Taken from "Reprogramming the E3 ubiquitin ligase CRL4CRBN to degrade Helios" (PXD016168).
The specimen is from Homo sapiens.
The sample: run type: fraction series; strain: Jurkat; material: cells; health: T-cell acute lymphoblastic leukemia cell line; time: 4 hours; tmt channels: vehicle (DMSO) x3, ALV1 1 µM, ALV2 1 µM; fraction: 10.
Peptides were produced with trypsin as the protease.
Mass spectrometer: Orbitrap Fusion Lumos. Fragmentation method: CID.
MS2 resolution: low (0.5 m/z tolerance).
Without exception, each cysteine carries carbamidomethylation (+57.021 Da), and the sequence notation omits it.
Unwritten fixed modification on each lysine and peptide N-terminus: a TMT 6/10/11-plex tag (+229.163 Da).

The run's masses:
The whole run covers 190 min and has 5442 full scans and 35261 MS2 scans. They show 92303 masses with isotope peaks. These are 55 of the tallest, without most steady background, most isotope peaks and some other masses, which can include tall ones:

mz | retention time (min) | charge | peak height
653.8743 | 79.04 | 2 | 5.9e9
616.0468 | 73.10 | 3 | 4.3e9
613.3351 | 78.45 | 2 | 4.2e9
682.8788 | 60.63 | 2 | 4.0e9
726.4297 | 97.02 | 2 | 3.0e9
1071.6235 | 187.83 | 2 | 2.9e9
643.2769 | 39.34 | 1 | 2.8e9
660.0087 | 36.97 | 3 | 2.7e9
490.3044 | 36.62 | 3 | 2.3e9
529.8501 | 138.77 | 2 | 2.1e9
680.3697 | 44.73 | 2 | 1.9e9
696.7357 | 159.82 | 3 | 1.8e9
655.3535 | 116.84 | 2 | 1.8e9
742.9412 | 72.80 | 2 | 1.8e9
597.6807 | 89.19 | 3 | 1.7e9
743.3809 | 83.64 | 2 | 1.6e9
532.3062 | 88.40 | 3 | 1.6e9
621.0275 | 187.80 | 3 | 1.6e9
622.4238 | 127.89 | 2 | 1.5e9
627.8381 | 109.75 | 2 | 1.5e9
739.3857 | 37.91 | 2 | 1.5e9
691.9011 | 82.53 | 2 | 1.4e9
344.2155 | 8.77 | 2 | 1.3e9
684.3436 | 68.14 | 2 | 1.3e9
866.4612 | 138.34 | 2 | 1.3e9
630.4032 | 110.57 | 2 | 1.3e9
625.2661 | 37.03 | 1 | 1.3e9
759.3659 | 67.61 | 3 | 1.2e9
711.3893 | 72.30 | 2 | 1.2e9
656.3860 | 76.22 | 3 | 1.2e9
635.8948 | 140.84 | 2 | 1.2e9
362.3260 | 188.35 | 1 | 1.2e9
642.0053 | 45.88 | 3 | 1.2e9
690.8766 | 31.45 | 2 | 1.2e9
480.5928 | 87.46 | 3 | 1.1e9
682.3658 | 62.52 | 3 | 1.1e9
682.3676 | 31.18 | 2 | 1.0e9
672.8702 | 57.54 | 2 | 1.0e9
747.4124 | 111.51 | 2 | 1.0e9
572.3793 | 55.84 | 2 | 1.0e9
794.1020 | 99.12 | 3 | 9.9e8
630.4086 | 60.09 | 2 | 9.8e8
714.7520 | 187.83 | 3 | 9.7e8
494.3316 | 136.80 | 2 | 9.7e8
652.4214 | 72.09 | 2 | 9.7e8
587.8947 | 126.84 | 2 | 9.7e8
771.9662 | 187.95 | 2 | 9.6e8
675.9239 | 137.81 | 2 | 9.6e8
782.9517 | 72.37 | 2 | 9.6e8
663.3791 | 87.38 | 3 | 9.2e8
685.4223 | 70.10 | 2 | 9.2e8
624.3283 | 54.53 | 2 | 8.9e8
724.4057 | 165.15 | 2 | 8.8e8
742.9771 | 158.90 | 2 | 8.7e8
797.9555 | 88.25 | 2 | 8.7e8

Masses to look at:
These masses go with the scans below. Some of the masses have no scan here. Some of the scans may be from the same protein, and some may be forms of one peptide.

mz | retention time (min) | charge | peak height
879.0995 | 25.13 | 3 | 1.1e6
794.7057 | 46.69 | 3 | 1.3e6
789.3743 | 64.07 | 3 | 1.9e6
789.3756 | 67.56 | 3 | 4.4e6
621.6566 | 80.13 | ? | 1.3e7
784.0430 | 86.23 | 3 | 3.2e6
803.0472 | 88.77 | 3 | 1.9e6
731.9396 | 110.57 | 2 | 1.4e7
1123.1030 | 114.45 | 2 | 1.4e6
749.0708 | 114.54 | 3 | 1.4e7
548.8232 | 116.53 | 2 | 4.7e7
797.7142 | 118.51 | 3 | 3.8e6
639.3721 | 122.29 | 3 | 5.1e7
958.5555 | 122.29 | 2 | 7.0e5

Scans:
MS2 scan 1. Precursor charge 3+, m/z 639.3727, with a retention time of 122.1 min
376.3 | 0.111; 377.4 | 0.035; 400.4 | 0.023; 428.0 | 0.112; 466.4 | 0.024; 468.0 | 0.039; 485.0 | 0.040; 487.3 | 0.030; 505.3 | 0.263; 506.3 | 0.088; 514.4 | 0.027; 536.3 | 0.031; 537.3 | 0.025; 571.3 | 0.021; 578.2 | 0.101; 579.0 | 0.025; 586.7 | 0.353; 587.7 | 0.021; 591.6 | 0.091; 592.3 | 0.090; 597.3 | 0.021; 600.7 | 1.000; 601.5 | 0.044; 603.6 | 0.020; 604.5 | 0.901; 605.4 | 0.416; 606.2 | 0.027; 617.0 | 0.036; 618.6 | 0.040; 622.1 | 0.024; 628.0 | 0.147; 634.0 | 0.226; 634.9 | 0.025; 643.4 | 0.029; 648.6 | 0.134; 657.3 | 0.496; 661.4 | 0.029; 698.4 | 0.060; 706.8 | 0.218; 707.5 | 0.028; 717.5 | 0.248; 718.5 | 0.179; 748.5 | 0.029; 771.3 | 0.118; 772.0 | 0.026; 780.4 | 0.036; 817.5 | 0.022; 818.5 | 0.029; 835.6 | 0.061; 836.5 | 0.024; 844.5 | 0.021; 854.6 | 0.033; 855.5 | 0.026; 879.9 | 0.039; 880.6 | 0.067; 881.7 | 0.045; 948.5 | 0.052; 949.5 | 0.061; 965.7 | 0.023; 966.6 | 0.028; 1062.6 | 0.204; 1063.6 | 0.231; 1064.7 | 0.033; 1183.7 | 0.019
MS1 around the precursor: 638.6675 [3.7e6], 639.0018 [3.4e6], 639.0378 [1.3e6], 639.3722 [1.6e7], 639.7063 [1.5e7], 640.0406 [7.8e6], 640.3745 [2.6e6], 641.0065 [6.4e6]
Ranked matches:
1. QGVFSSLNHIVEK (prob. 0.99)
Protein: Integrator complex subunit 3 (INTS3, Q68E01)
Assigned peaks:
| m/z | ion |
|---|---|
| 600.7 | b9 2+ |
| 604.5 | y3 |
| 657.3 | b10 2+ |
| 605.4 | y3 isotope |
| 505.3 | y2 |
| 717.5 | y4 |
| 1063.6 | y7-H2O |
| 706.8 | b11 2+ |
| 1062.6 | b8 |
| 771.3 | b12 2+ or y12-H2O 2+ |
| 428.0 | y5 2+ |
| 376.3 | y1 |
| 591.6 | b9-H2O 2+ |
| 506.3 | y2 isotope |
| 835.6 | b6 |
| 948.5 | b7 |
| 485.0 | y6 2+ |
| 377.4 | y1 isotope |
| 854.6 | y5 |
| 818.5 | b6-NH3 |
| 661.4 | b4 |
| 748.5 | b5 |
| 514.4 | b3 |
| 817.5 | b6-H2O |

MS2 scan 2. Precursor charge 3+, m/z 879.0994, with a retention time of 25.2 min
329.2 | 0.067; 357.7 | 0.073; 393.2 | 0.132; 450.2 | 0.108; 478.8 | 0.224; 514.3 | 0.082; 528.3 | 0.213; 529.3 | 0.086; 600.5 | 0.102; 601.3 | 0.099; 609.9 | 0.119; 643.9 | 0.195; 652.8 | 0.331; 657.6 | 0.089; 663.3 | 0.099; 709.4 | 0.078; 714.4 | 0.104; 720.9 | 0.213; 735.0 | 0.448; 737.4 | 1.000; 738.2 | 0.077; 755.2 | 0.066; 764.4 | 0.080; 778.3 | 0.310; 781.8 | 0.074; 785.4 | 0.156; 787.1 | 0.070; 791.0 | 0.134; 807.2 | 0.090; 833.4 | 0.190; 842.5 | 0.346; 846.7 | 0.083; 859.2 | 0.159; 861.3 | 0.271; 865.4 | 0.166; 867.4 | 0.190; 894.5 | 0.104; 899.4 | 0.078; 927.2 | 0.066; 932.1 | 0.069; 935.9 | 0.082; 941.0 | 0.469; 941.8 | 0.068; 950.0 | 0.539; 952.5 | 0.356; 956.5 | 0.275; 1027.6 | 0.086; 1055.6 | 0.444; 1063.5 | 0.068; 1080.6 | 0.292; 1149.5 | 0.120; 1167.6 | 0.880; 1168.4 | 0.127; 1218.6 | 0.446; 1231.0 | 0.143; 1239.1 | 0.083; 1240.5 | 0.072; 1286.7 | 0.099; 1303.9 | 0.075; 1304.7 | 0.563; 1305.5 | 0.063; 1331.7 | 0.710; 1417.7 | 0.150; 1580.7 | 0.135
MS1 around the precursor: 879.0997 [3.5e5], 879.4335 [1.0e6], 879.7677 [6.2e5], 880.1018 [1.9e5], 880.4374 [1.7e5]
Ranked matches:
1. GGAGGAGGAGGGVYLHSQSQPSSQYR (prob. 0.99)
Protein: FERM domain-containing protein 4A (FRMD4A, Q9P2Q2)
Assigned peaks:
| m/z | ion |
|---|---|
| 737.4 | y6 |
| 1167.6 | y10 |
| 1331.7 | b15 |
| 1304.7 | y11 |
| 950.0 | b20 2+ |
| 941.0 | b20-H2O 2+ |
| 735.0 | b16 2+ |
| 1218.6 | b14 |
| 1055.6 | b13 |
| 952.5 | y8 |
| 842.5 | b10 or b18 2+ |
| 652.8 | y11 2+ |
| 778.3 | b17 2+ |
| 1080.6 | y9 |
| 956.5 | b12 |
| 478.8 | b12 2+ |
| 528.3 | b13 2+ |
| 833.4 | b18-H2O 2+ |
| 865.4 | y7 |
| 785.4 | b9 |
| 1417.7 | y12 |
| 1231.0 | b25 2+ |
| 1580.7 | y13 |
| 791.0 | y13 2+ |
| 393.2 | b9 2+ |
| 1168.4 | y10 isotope |
| 1149.5 | y10-H2O or b24 2+ |
| 609.9 | b14 2+ |
| 450.2 | b11 2+ |
| 714.4 | b8 |
| 600.5 | b6 |
| 1286.7 | y11-H2O |
| 657.6 | b15-H2O 2+ |
| 709.4 | y12 2+ |
| 899.4 | b11 |
| 781.8 | y13-H2O 2+ |
| 357.7 | b8 2+ |
| 1063.5 | y9-NH3 |
| 329.2 | b7 2+ |
| 1305.5 | y11 isotope |

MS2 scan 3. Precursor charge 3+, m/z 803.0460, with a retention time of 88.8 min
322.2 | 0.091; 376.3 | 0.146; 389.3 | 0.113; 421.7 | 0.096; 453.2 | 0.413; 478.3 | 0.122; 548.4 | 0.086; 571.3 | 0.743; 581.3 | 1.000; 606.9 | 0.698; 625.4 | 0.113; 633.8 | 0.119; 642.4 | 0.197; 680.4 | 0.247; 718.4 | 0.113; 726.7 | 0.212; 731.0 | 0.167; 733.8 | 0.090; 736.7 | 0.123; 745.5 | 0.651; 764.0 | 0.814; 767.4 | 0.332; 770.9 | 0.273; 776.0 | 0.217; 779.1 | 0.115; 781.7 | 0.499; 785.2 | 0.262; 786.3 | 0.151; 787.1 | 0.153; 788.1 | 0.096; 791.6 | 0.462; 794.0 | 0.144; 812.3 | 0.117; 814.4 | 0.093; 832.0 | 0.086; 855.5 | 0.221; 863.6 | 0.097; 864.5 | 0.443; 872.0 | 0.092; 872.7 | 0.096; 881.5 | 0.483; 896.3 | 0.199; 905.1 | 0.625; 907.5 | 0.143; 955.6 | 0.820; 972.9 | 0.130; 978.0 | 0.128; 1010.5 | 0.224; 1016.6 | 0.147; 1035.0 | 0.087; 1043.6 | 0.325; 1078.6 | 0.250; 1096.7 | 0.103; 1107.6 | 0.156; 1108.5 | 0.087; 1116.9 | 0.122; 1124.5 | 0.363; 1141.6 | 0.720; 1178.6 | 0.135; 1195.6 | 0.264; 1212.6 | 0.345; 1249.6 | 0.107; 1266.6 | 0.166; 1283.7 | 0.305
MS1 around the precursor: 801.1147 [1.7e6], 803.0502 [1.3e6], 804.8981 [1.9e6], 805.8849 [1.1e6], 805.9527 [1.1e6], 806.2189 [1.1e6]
Ranked matches:
1. EEEQPLWAANENSVQMM[+15.9949]R (prob. 0.90)
2. EEEQPLWAANENSVQM[+15.9949]MR (prob. 0.05)
Same sequence; the site is what is uncertain.
Protein: Centrosomal protein of 97 kDa (CEP97, Q8IW35)
Assigned peaks for the leading candidate:
| m/z | ion |
|---|---|
| 581.3 | y4 |
| 955.6 | b6 |
| 764.0 | b11 2+ |
| 1141.6 | b7 |
| 745.5 | b4 |
| 905.1 | b14-H2O 2+ |
| 881.5 | y7 |
| 864.5 | b13 2+ |
| 453.2 | y3 |
| 1124.5 | y9 |
| 1212.6 | b8 |
| 767.4 | y6 |
| 1043.6 | b16 2+ |
| 1283.7 | b9 |
| 1195.6 | y10 |
| 680.4 | y5 |
| 1010.5 | y8 |
| 855.5 | b13-H2O 2+ |
| 726.7 | y12 2+ |
| 896.3 | y15 2+ |
| 642.4 | b9 2+ |
| 1266.6 | y11 |
| 1178.6 | y10-NH3 |
| 978.0 | b15 2+ |
| 1249.6 | y11-NH3 |
| 322.2 | y2 |
| 832.0 | y14 2+ |

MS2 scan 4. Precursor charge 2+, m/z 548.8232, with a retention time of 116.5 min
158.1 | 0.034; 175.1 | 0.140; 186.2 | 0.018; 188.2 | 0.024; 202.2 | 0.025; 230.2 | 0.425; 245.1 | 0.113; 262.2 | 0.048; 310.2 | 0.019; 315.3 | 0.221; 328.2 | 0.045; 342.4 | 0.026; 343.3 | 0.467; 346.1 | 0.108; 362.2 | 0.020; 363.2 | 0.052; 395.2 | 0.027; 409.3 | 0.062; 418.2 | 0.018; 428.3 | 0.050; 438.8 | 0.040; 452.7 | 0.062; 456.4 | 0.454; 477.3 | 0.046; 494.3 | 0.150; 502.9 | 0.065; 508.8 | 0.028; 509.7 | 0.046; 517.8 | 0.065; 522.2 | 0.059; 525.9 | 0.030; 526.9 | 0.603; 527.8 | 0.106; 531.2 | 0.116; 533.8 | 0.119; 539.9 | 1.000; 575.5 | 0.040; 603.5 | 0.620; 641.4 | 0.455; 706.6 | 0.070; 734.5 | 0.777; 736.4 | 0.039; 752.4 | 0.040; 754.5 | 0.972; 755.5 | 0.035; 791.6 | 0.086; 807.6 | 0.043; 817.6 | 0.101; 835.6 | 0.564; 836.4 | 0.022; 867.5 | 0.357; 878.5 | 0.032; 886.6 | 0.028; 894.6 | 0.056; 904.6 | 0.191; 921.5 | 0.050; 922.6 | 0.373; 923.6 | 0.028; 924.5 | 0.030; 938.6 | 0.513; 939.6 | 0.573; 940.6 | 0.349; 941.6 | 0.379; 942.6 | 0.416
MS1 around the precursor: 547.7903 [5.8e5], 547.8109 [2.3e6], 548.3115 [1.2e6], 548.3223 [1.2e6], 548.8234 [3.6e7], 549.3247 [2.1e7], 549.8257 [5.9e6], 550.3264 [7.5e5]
Ranked matches:
1. LLFMTSR (prob. 0.99)
Protein: Integrator complex subunit 3 (INTS3, Q68E01)
Assigned peaks:
| m/z | ion |
|---|---|
| 539.9 | p-H2O 2+ |
| 754.5 | y6 |
| 734.5 | b4 |
| 603.5 | b3 |
| 835.6 | b5 |
| 343.3 | b1 |
| 641.4 | y5 |
| 456.4 | b2 |
| 922.6 | b6 |
| 315.3 | a1 |
| 904.6 | b6-H2O |
| 494.3 | y4 |
| 175.1 | y1 |
| 245.1 | y2-NH3 |
| 817.6 | b5-H2O |
| 706.6 | a4 |
| 894.6 | a6 |
| 363.2 | y3 |
| 428.3 | a2 |
| 262.2 | y2 |
| 477.3 | y4-NH3 |
| 807.6 | a5 |
| 575.5 | a3 |
| 736.4 | y6-H2O |
| 755.5 | y6 isotope |
| 158.1 | y1-NH3 |
| 923.6 | b6 isotope |
| 836.4 | b5 isotope |

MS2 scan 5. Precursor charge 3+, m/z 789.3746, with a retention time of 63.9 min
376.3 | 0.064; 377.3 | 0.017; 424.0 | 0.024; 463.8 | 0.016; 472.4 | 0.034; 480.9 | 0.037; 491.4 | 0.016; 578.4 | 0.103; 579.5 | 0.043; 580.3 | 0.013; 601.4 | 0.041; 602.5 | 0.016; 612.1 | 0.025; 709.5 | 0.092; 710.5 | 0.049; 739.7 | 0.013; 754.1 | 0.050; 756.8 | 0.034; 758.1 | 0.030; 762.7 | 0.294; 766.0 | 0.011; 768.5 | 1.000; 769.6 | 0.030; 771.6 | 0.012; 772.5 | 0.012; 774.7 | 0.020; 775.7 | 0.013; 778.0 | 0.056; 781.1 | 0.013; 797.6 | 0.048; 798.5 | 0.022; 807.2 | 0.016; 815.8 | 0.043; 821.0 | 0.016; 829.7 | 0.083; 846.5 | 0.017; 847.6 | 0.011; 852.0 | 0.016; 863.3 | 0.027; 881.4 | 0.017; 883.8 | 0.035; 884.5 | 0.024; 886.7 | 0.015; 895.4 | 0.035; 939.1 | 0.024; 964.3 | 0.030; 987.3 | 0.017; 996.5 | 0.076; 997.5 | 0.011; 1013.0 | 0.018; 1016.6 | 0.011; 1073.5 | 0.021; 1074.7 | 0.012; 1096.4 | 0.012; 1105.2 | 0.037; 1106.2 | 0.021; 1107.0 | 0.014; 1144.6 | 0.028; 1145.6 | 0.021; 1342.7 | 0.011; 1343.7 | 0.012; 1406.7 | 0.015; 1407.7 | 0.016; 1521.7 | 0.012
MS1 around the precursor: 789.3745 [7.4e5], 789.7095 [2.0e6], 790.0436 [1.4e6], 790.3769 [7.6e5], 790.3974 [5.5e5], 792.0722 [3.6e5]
Ranked matches:
1. IEEPVSMEM[+15.9949]DNHMSDK (prob. 0.95)
Protein: Integrator complex subunit 3 (INTS3, Q68E01)
Assigned peaks:
| m/z | ion |
|---|---|
| 578.4 | y3 |
| 709.5 | y4 |
| 829.7 | b12 2+ |
| 376.3 | y1 |
| 710.5 | y4 isotope |
| 797.6 | b5 |
| 579.5 | y3 isotope |
| 601.4 | b3 |
| 480.9 | y6 2+ |
| 883.8 | y13 2+ |
| 472.4 | b2 |
| 1144.6 | b8 |
| 612.1 | y8 2+ |
| 424.0 | y5 2+ |
| 798.5 | b5 isotope |
| 1145.6 | b8 isotope |
| 377.3 | y1 isotope |
| 602.5 | b3 isotope |
| 1407.7 | b10 isotope |
| 1406.7 | b10 |

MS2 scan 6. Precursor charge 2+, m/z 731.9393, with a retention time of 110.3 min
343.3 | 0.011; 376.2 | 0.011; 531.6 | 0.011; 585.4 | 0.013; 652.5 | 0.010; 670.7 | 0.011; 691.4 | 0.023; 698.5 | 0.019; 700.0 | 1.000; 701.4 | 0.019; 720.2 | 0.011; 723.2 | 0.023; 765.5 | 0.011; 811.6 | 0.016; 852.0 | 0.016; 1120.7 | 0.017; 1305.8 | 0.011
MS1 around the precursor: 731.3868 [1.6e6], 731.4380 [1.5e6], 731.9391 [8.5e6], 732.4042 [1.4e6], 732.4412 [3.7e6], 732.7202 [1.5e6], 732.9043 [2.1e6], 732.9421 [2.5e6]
Ranked matches:
1. INQILM[+15.9949]EK (prob. 0.90)
Protein: Integrator complex subunit 3 (INTS3, Q68E01)
Assigned peaks:
| m/z | ion |
|---|---|
| 723.2 | p-H2O 2+ |
| 698.5 | b4 |
| 811.6 | b5 |
| 585.4 | b3 |
| 343.3 | b1 |
| 652.5 | y3 |

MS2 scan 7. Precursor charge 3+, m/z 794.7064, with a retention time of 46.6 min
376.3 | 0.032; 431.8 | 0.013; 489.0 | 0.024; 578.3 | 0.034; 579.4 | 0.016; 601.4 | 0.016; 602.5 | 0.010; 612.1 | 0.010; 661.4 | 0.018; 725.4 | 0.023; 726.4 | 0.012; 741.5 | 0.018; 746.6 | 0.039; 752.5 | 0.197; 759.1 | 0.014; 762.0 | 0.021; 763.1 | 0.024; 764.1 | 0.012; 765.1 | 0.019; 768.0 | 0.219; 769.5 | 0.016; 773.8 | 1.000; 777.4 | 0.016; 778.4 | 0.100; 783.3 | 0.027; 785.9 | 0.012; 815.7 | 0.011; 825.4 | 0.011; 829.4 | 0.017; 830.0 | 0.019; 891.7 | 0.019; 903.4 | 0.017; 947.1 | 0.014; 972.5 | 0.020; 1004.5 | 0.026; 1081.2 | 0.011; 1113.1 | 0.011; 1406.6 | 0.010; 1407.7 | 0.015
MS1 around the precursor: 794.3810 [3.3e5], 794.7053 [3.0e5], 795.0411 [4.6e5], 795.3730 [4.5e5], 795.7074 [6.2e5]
Compared with scan 5, this peptide measures about 16.00 Da heavier. The peaks in common include scan 5's y1 and y3. Shifted by that mass, divided by the ion's charge: that scan's y4 to 725.4, y6 2+ to 489.0.
Ranked matches:
1. IEEPVSM[+15.9949]EMDNHM[+15.9949]SDK (prob. 0.70)
2. IEEPVSMEM[+15.9949]DNHM[+15.9949]SDK (prob. 0.20)
Same sequence; the site is what is uncertain.
Protein: Integrator complex subunit 3 (INTS3, Q68E01)
Assigned peaks for the leading candidate:
| m/z | ion |
|---|---|
| 578.3 | y3 |
| 376.3 | y1 |
| 489.0 | y6 2+ |
| 725.4 | y4 |
| 579.4 | y3 isotope |
| 726.4 | y4 isotope |

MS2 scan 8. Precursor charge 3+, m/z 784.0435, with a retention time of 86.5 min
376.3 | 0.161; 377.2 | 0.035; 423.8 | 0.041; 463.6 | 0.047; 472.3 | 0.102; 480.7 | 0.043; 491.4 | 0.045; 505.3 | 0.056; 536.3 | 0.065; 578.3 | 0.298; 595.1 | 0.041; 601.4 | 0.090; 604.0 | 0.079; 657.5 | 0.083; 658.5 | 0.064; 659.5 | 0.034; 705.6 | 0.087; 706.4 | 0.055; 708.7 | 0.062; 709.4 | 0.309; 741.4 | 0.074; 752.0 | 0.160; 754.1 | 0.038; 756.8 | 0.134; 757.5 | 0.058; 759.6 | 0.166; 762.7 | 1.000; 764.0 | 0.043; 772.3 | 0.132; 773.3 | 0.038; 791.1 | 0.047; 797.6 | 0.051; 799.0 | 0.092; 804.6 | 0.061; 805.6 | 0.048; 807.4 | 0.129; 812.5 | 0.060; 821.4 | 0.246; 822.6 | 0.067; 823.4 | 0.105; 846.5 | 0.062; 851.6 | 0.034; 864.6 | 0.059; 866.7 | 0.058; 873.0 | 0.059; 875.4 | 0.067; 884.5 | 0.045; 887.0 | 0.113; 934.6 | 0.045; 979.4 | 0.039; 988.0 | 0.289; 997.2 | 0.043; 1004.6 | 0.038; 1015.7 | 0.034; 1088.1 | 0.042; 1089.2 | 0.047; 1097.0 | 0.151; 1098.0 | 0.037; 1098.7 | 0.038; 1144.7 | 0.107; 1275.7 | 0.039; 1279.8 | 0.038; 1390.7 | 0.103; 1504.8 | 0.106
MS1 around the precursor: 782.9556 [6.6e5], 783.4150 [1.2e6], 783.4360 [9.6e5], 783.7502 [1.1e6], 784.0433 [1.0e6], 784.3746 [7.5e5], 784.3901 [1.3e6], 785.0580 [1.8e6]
Relative to scan 5, this peptide measures about 15.99 Da lighter. The peaks in common include that scan's b2, b3, b5, b8, y1, y3, y4 and y5 2+. Moved by the same mass, divided by the ion's charge: that scan's b10 to 1390.7, b12 2+ to 821.4, y8 2+ to 604.0, y13 2+ to 875.4.
Ranked matches:
1. IEEPVSMEMDNHMSDK (prob. 0.99)
Protein: Integrator complex subunit 3 (INTS3, Q68E01)
Assigned peaks:
| m/z | ion |
|---|---|
| 709.4 | y4 |
| 578.3 | y3 |
| 988.0 | b15 2+ |
| 821.4 | b12 2+ |
| 376.3 | y1 |
| 887.0 | b13 2+ |
| 1144.7 | b8 |
| 1504.8 | b11 |
| 1390.7 | b10 |
| 472.3 | b2 |
| 601.4 | b3 |
| 604.0 | y8 2+ |
| 875.4 | y13 2+ |
| 846.5 | y5 |
| 797.6 | b5 |
| 884.5 | b6 |
| 491.4 | y2 |
| 423.8 | y5 2+ |
| 1275.7 | b9 |
| 1004.6 | y15 2+ |
| 377.2 | y1 isotope |
| 1015.7 | b7 |

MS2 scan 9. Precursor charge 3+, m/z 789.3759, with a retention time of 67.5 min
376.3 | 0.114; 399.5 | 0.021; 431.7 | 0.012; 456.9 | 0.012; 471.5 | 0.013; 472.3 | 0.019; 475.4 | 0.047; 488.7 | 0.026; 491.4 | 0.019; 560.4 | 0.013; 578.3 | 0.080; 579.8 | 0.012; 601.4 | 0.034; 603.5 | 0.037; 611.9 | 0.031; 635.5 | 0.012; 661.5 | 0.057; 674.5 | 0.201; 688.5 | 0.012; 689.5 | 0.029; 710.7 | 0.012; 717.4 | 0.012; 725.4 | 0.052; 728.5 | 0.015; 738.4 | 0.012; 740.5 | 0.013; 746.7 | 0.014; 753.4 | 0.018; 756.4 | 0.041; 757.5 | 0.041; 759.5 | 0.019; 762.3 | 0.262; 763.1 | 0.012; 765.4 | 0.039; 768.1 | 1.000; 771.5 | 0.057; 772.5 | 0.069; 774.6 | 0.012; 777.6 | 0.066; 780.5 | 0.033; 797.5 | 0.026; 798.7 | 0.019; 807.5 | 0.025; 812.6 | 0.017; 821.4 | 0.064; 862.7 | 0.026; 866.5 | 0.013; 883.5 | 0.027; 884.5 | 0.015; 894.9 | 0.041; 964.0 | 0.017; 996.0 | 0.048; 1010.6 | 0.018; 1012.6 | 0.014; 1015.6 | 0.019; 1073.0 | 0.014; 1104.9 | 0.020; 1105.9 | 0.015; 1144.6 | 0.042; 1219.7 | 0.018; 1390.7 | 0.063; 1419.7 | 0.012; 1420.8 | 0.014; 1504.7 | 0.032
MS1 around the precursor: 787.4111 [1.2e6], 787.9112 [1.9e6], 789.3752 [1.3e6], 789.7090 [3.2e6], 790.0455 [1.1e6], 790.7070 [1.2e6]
Same precursor as scan 5, but 4 min later. A modification may sit on another residue here, which would move the fragments between the two sites. The peaks in common include scan 5's b3, b5, b8, y1, y3, y8 2+ and y13 2+.
Ranked matches:
1. IEEPVSMEMDNHM[+15.9949]SDK (prob. 0.99)
Protein: Integrator complex subunit 3 (INTS3, Q68E01)
Assigned peaks:
| m/z | ion |
|---|---|
| 376.3 | y1 |
| 578.3 | y3 |
| 821.4 | b12 2+ |
| 1390.7 | b10 |
| 725.4 | y4 |
| 996.0 | b15 2+ |
| 1144.6 | b8 |
| 894.9 | b13 2+ |
| 601.4 | b3 |
| 1504.7 | b11 |
| 611.9 | y8 2+ |
| 883.5 | y13 2+ |
| 488.7 | y6 2+ |
| 797.5 | b5 |

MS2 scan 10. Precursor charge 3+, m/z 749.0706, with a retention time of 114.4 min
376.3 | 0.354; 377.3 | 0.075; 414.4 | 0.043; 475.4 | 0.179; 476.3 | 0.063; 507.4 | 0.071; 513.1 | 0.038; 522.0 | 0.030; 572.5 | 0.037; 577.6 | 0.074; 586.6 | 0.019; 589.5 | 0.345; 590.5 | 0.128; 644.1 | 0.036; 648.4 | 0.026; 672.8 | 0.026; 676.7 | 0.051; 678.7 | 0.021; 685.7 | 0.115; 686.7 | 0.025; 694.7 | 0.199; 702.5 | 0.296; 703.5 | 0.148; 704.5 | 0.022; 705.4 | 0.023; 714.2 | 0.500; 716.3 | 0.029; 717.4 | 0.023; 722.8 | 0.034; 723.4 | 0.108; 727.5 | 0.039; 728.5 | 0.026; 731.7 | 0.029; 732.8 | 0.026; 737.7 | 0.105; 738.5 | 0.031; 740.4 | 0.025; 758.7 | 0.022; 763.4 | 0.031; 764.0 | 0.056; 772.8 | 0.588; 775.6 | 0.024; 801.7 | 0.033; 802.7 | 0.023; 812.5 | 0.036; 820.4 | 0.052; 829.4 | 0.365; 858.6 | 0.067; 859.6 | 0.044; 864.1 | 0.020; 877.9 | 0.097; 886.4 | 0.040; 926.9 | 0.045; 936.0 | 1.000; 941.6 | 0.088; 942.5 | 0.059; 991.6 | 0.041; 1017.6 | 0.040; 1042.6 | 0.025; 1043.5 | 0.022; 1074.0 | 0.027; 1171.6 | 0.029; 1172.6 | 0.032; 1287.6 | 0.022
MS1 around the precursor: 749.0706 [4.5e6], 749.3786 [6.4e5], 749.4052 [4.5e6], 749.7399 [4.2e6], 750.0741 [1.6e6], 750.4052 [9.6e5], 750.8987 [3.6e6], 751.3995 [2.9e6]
Ranked matches:
1. ALPDDAETEDTGVLNVK (prob. 0.99)
Protein: U3 small nucleolar ribonucleoprotein protein MPP10 (MPHOSPH10, O00566)
Assigned peaks:
| m/z | ion |
|---|---|
| 772.8 | b13 2+ |
| 714.2 | b12-H2O 2+ |
| 829.4 | b14 2+ |
| 376.3 | y1 |
| 589.5 | y3 |
| 702.5 | y4 |
| 694.7 | b11 2+ |
| 475.4 | y2 |
| 703.5 | y4 isotope |
| 590.5 | y3 isotope |
| 685.7 | b11-H2O 2+ |
| 941.6 | b7 |
| 377.3 | y1 isotope |
| 858.6 | y6 |
| 476.3 | y2 isotope |
| 942.5 | b7 isotope |
| 859.6 | y6 isotope |
| 414.4 | b2 |
| 572.5 | y3-NH3 |
| 812.5 | b6 |
| 522.0 | b8 2+ |
| 1171.6 | b9 |
| 1042.6 | b8 |

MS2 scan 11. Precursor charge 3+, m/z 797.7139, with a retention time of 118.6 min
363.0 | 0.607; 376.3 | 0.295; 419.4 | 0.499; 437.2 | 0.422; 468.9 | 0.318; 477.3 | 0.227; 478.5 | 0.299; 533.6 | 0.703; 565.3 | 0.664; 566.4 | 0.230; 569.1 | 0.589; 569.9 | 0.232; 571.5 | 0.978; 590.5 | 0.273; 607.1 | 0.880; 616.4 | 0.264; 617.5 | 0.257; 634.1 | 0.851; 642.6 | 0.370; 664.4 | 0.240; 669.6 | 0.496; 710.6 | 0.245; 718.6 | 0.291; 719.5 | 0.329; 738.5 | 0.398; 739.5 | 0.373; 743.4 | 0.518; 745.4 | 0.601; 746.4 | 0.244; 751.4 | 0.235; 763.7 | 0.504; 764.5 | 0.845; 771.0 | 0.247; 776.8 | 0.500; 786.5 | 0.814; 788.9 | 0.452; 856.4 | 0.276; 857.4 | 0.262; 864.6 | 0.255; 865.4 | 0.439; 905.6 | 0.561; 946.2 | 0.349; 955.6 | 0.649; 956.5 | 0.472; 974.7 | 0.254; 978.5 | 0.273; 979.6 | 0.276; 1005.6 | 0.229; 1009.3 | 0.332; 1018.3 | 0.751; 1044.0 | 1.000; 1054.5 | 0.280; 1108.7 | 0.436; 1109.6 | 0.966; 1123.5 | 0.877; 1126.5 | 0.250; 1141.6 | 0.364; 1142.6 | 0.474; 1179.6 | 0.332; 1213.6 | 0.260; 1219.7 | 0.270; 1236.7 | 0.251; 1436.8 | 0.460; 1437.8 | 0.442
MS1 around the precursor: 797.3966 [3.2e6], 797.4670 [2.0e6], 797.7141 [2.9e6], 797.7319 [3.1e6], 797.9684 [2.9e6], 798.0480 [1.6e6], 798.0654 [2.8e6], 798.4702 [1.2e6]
Compared with scan 3, this peptide measures about 16.00 Da lighter. Recurring here: scan 3's b4, b6, b7, b9 2+ and b13 2+. Moved by the same mass: scan 3's y3 to 437.2, y4 to 565.3, y5 to 664.4, y6 to 751.4, y7 to 865.4.
Ranked matches:
1. EEEQPLWAANENSVQMMR (prob. 0.99)
Protein: Centrosomal protein of 97 kDa (CEP97, Q8IW35)
Assigned peaks:
| m/z | ion |
|---|---|
| 565.3 | y4 |
| 955.6 | b6 |
| 745.4 | b4 |
| 956.5 | b6 isotope |
| 1436.8 | y12 |
| 1437.8 | y12 isotope |
| 865.4 | y7 |
| 437.2 | y3 |
| 642.6 | b9 2+ |
| 1141.6 | b7 |
| 1179.6 | y10 |
| 478.5 | b6 2+ |
| 376.3 | y6 2+ |
| 590.5 | y10 2+ |
| 864.6 | b13 2+ |
| 746.4 | b4 isotope |
| 664.4 | y5 |
| 751.4 | y6 |
| 566.4 | y4 isotope |

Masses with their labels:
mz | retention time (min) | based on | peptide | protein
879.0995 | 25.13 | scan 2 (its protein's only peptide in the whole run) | GGAGGAGGAGGGVYLHSQSQPSSQYR | FRMD4A (rests on one peptide)
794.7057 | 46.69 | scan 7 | IEEPVSM[+15.9949]EMDNHM[+15.9949]SDK (site uncertain) | INTS3
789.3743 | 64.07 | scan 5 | IEEPVSMEM[+15.9949]DNHMSDK | INTS3
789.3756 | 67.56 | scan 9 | IEEPVSMEMDNHM[+15.9949]SDK | INTS3
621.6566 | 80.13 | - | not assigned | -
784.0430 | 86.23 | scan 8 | IEEPVSMEMDNHMSDK | INTS3
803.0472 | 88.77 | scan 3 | EEEQPLWAANENSVQMM[+15.9949]R (site uncertain) | CEP97
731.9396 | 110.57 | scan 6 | INQILM[+15.9949]EK | INTS3
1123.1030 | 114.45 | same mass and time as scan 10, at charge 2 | ALPDDAETEDTGVLNVK | MPHOSPH10
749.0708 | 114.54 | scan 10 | ALPDDAETEDTGVLNVK | MPHOSPH10
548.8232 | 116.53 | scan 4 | LLFMTSR | INTS3
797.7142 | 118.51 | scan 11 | EEEQPLWAANENSVQMMR | CEP97
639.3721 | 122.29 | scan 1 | QGVFSSLNHIVEK | INTS3
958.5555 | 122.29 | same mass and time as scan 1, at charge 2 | QGVFSSLNHIVEK | INTS3

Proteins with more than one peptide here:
- Scans 1, 4, 5, 6, 7, 8 and 9: 4 peptides of Integrator complex subunit 3 (INTS3, Q68E01). These scans cover residues 126-133, 314-320, 455-467 and 509-524 of its 1043 residues.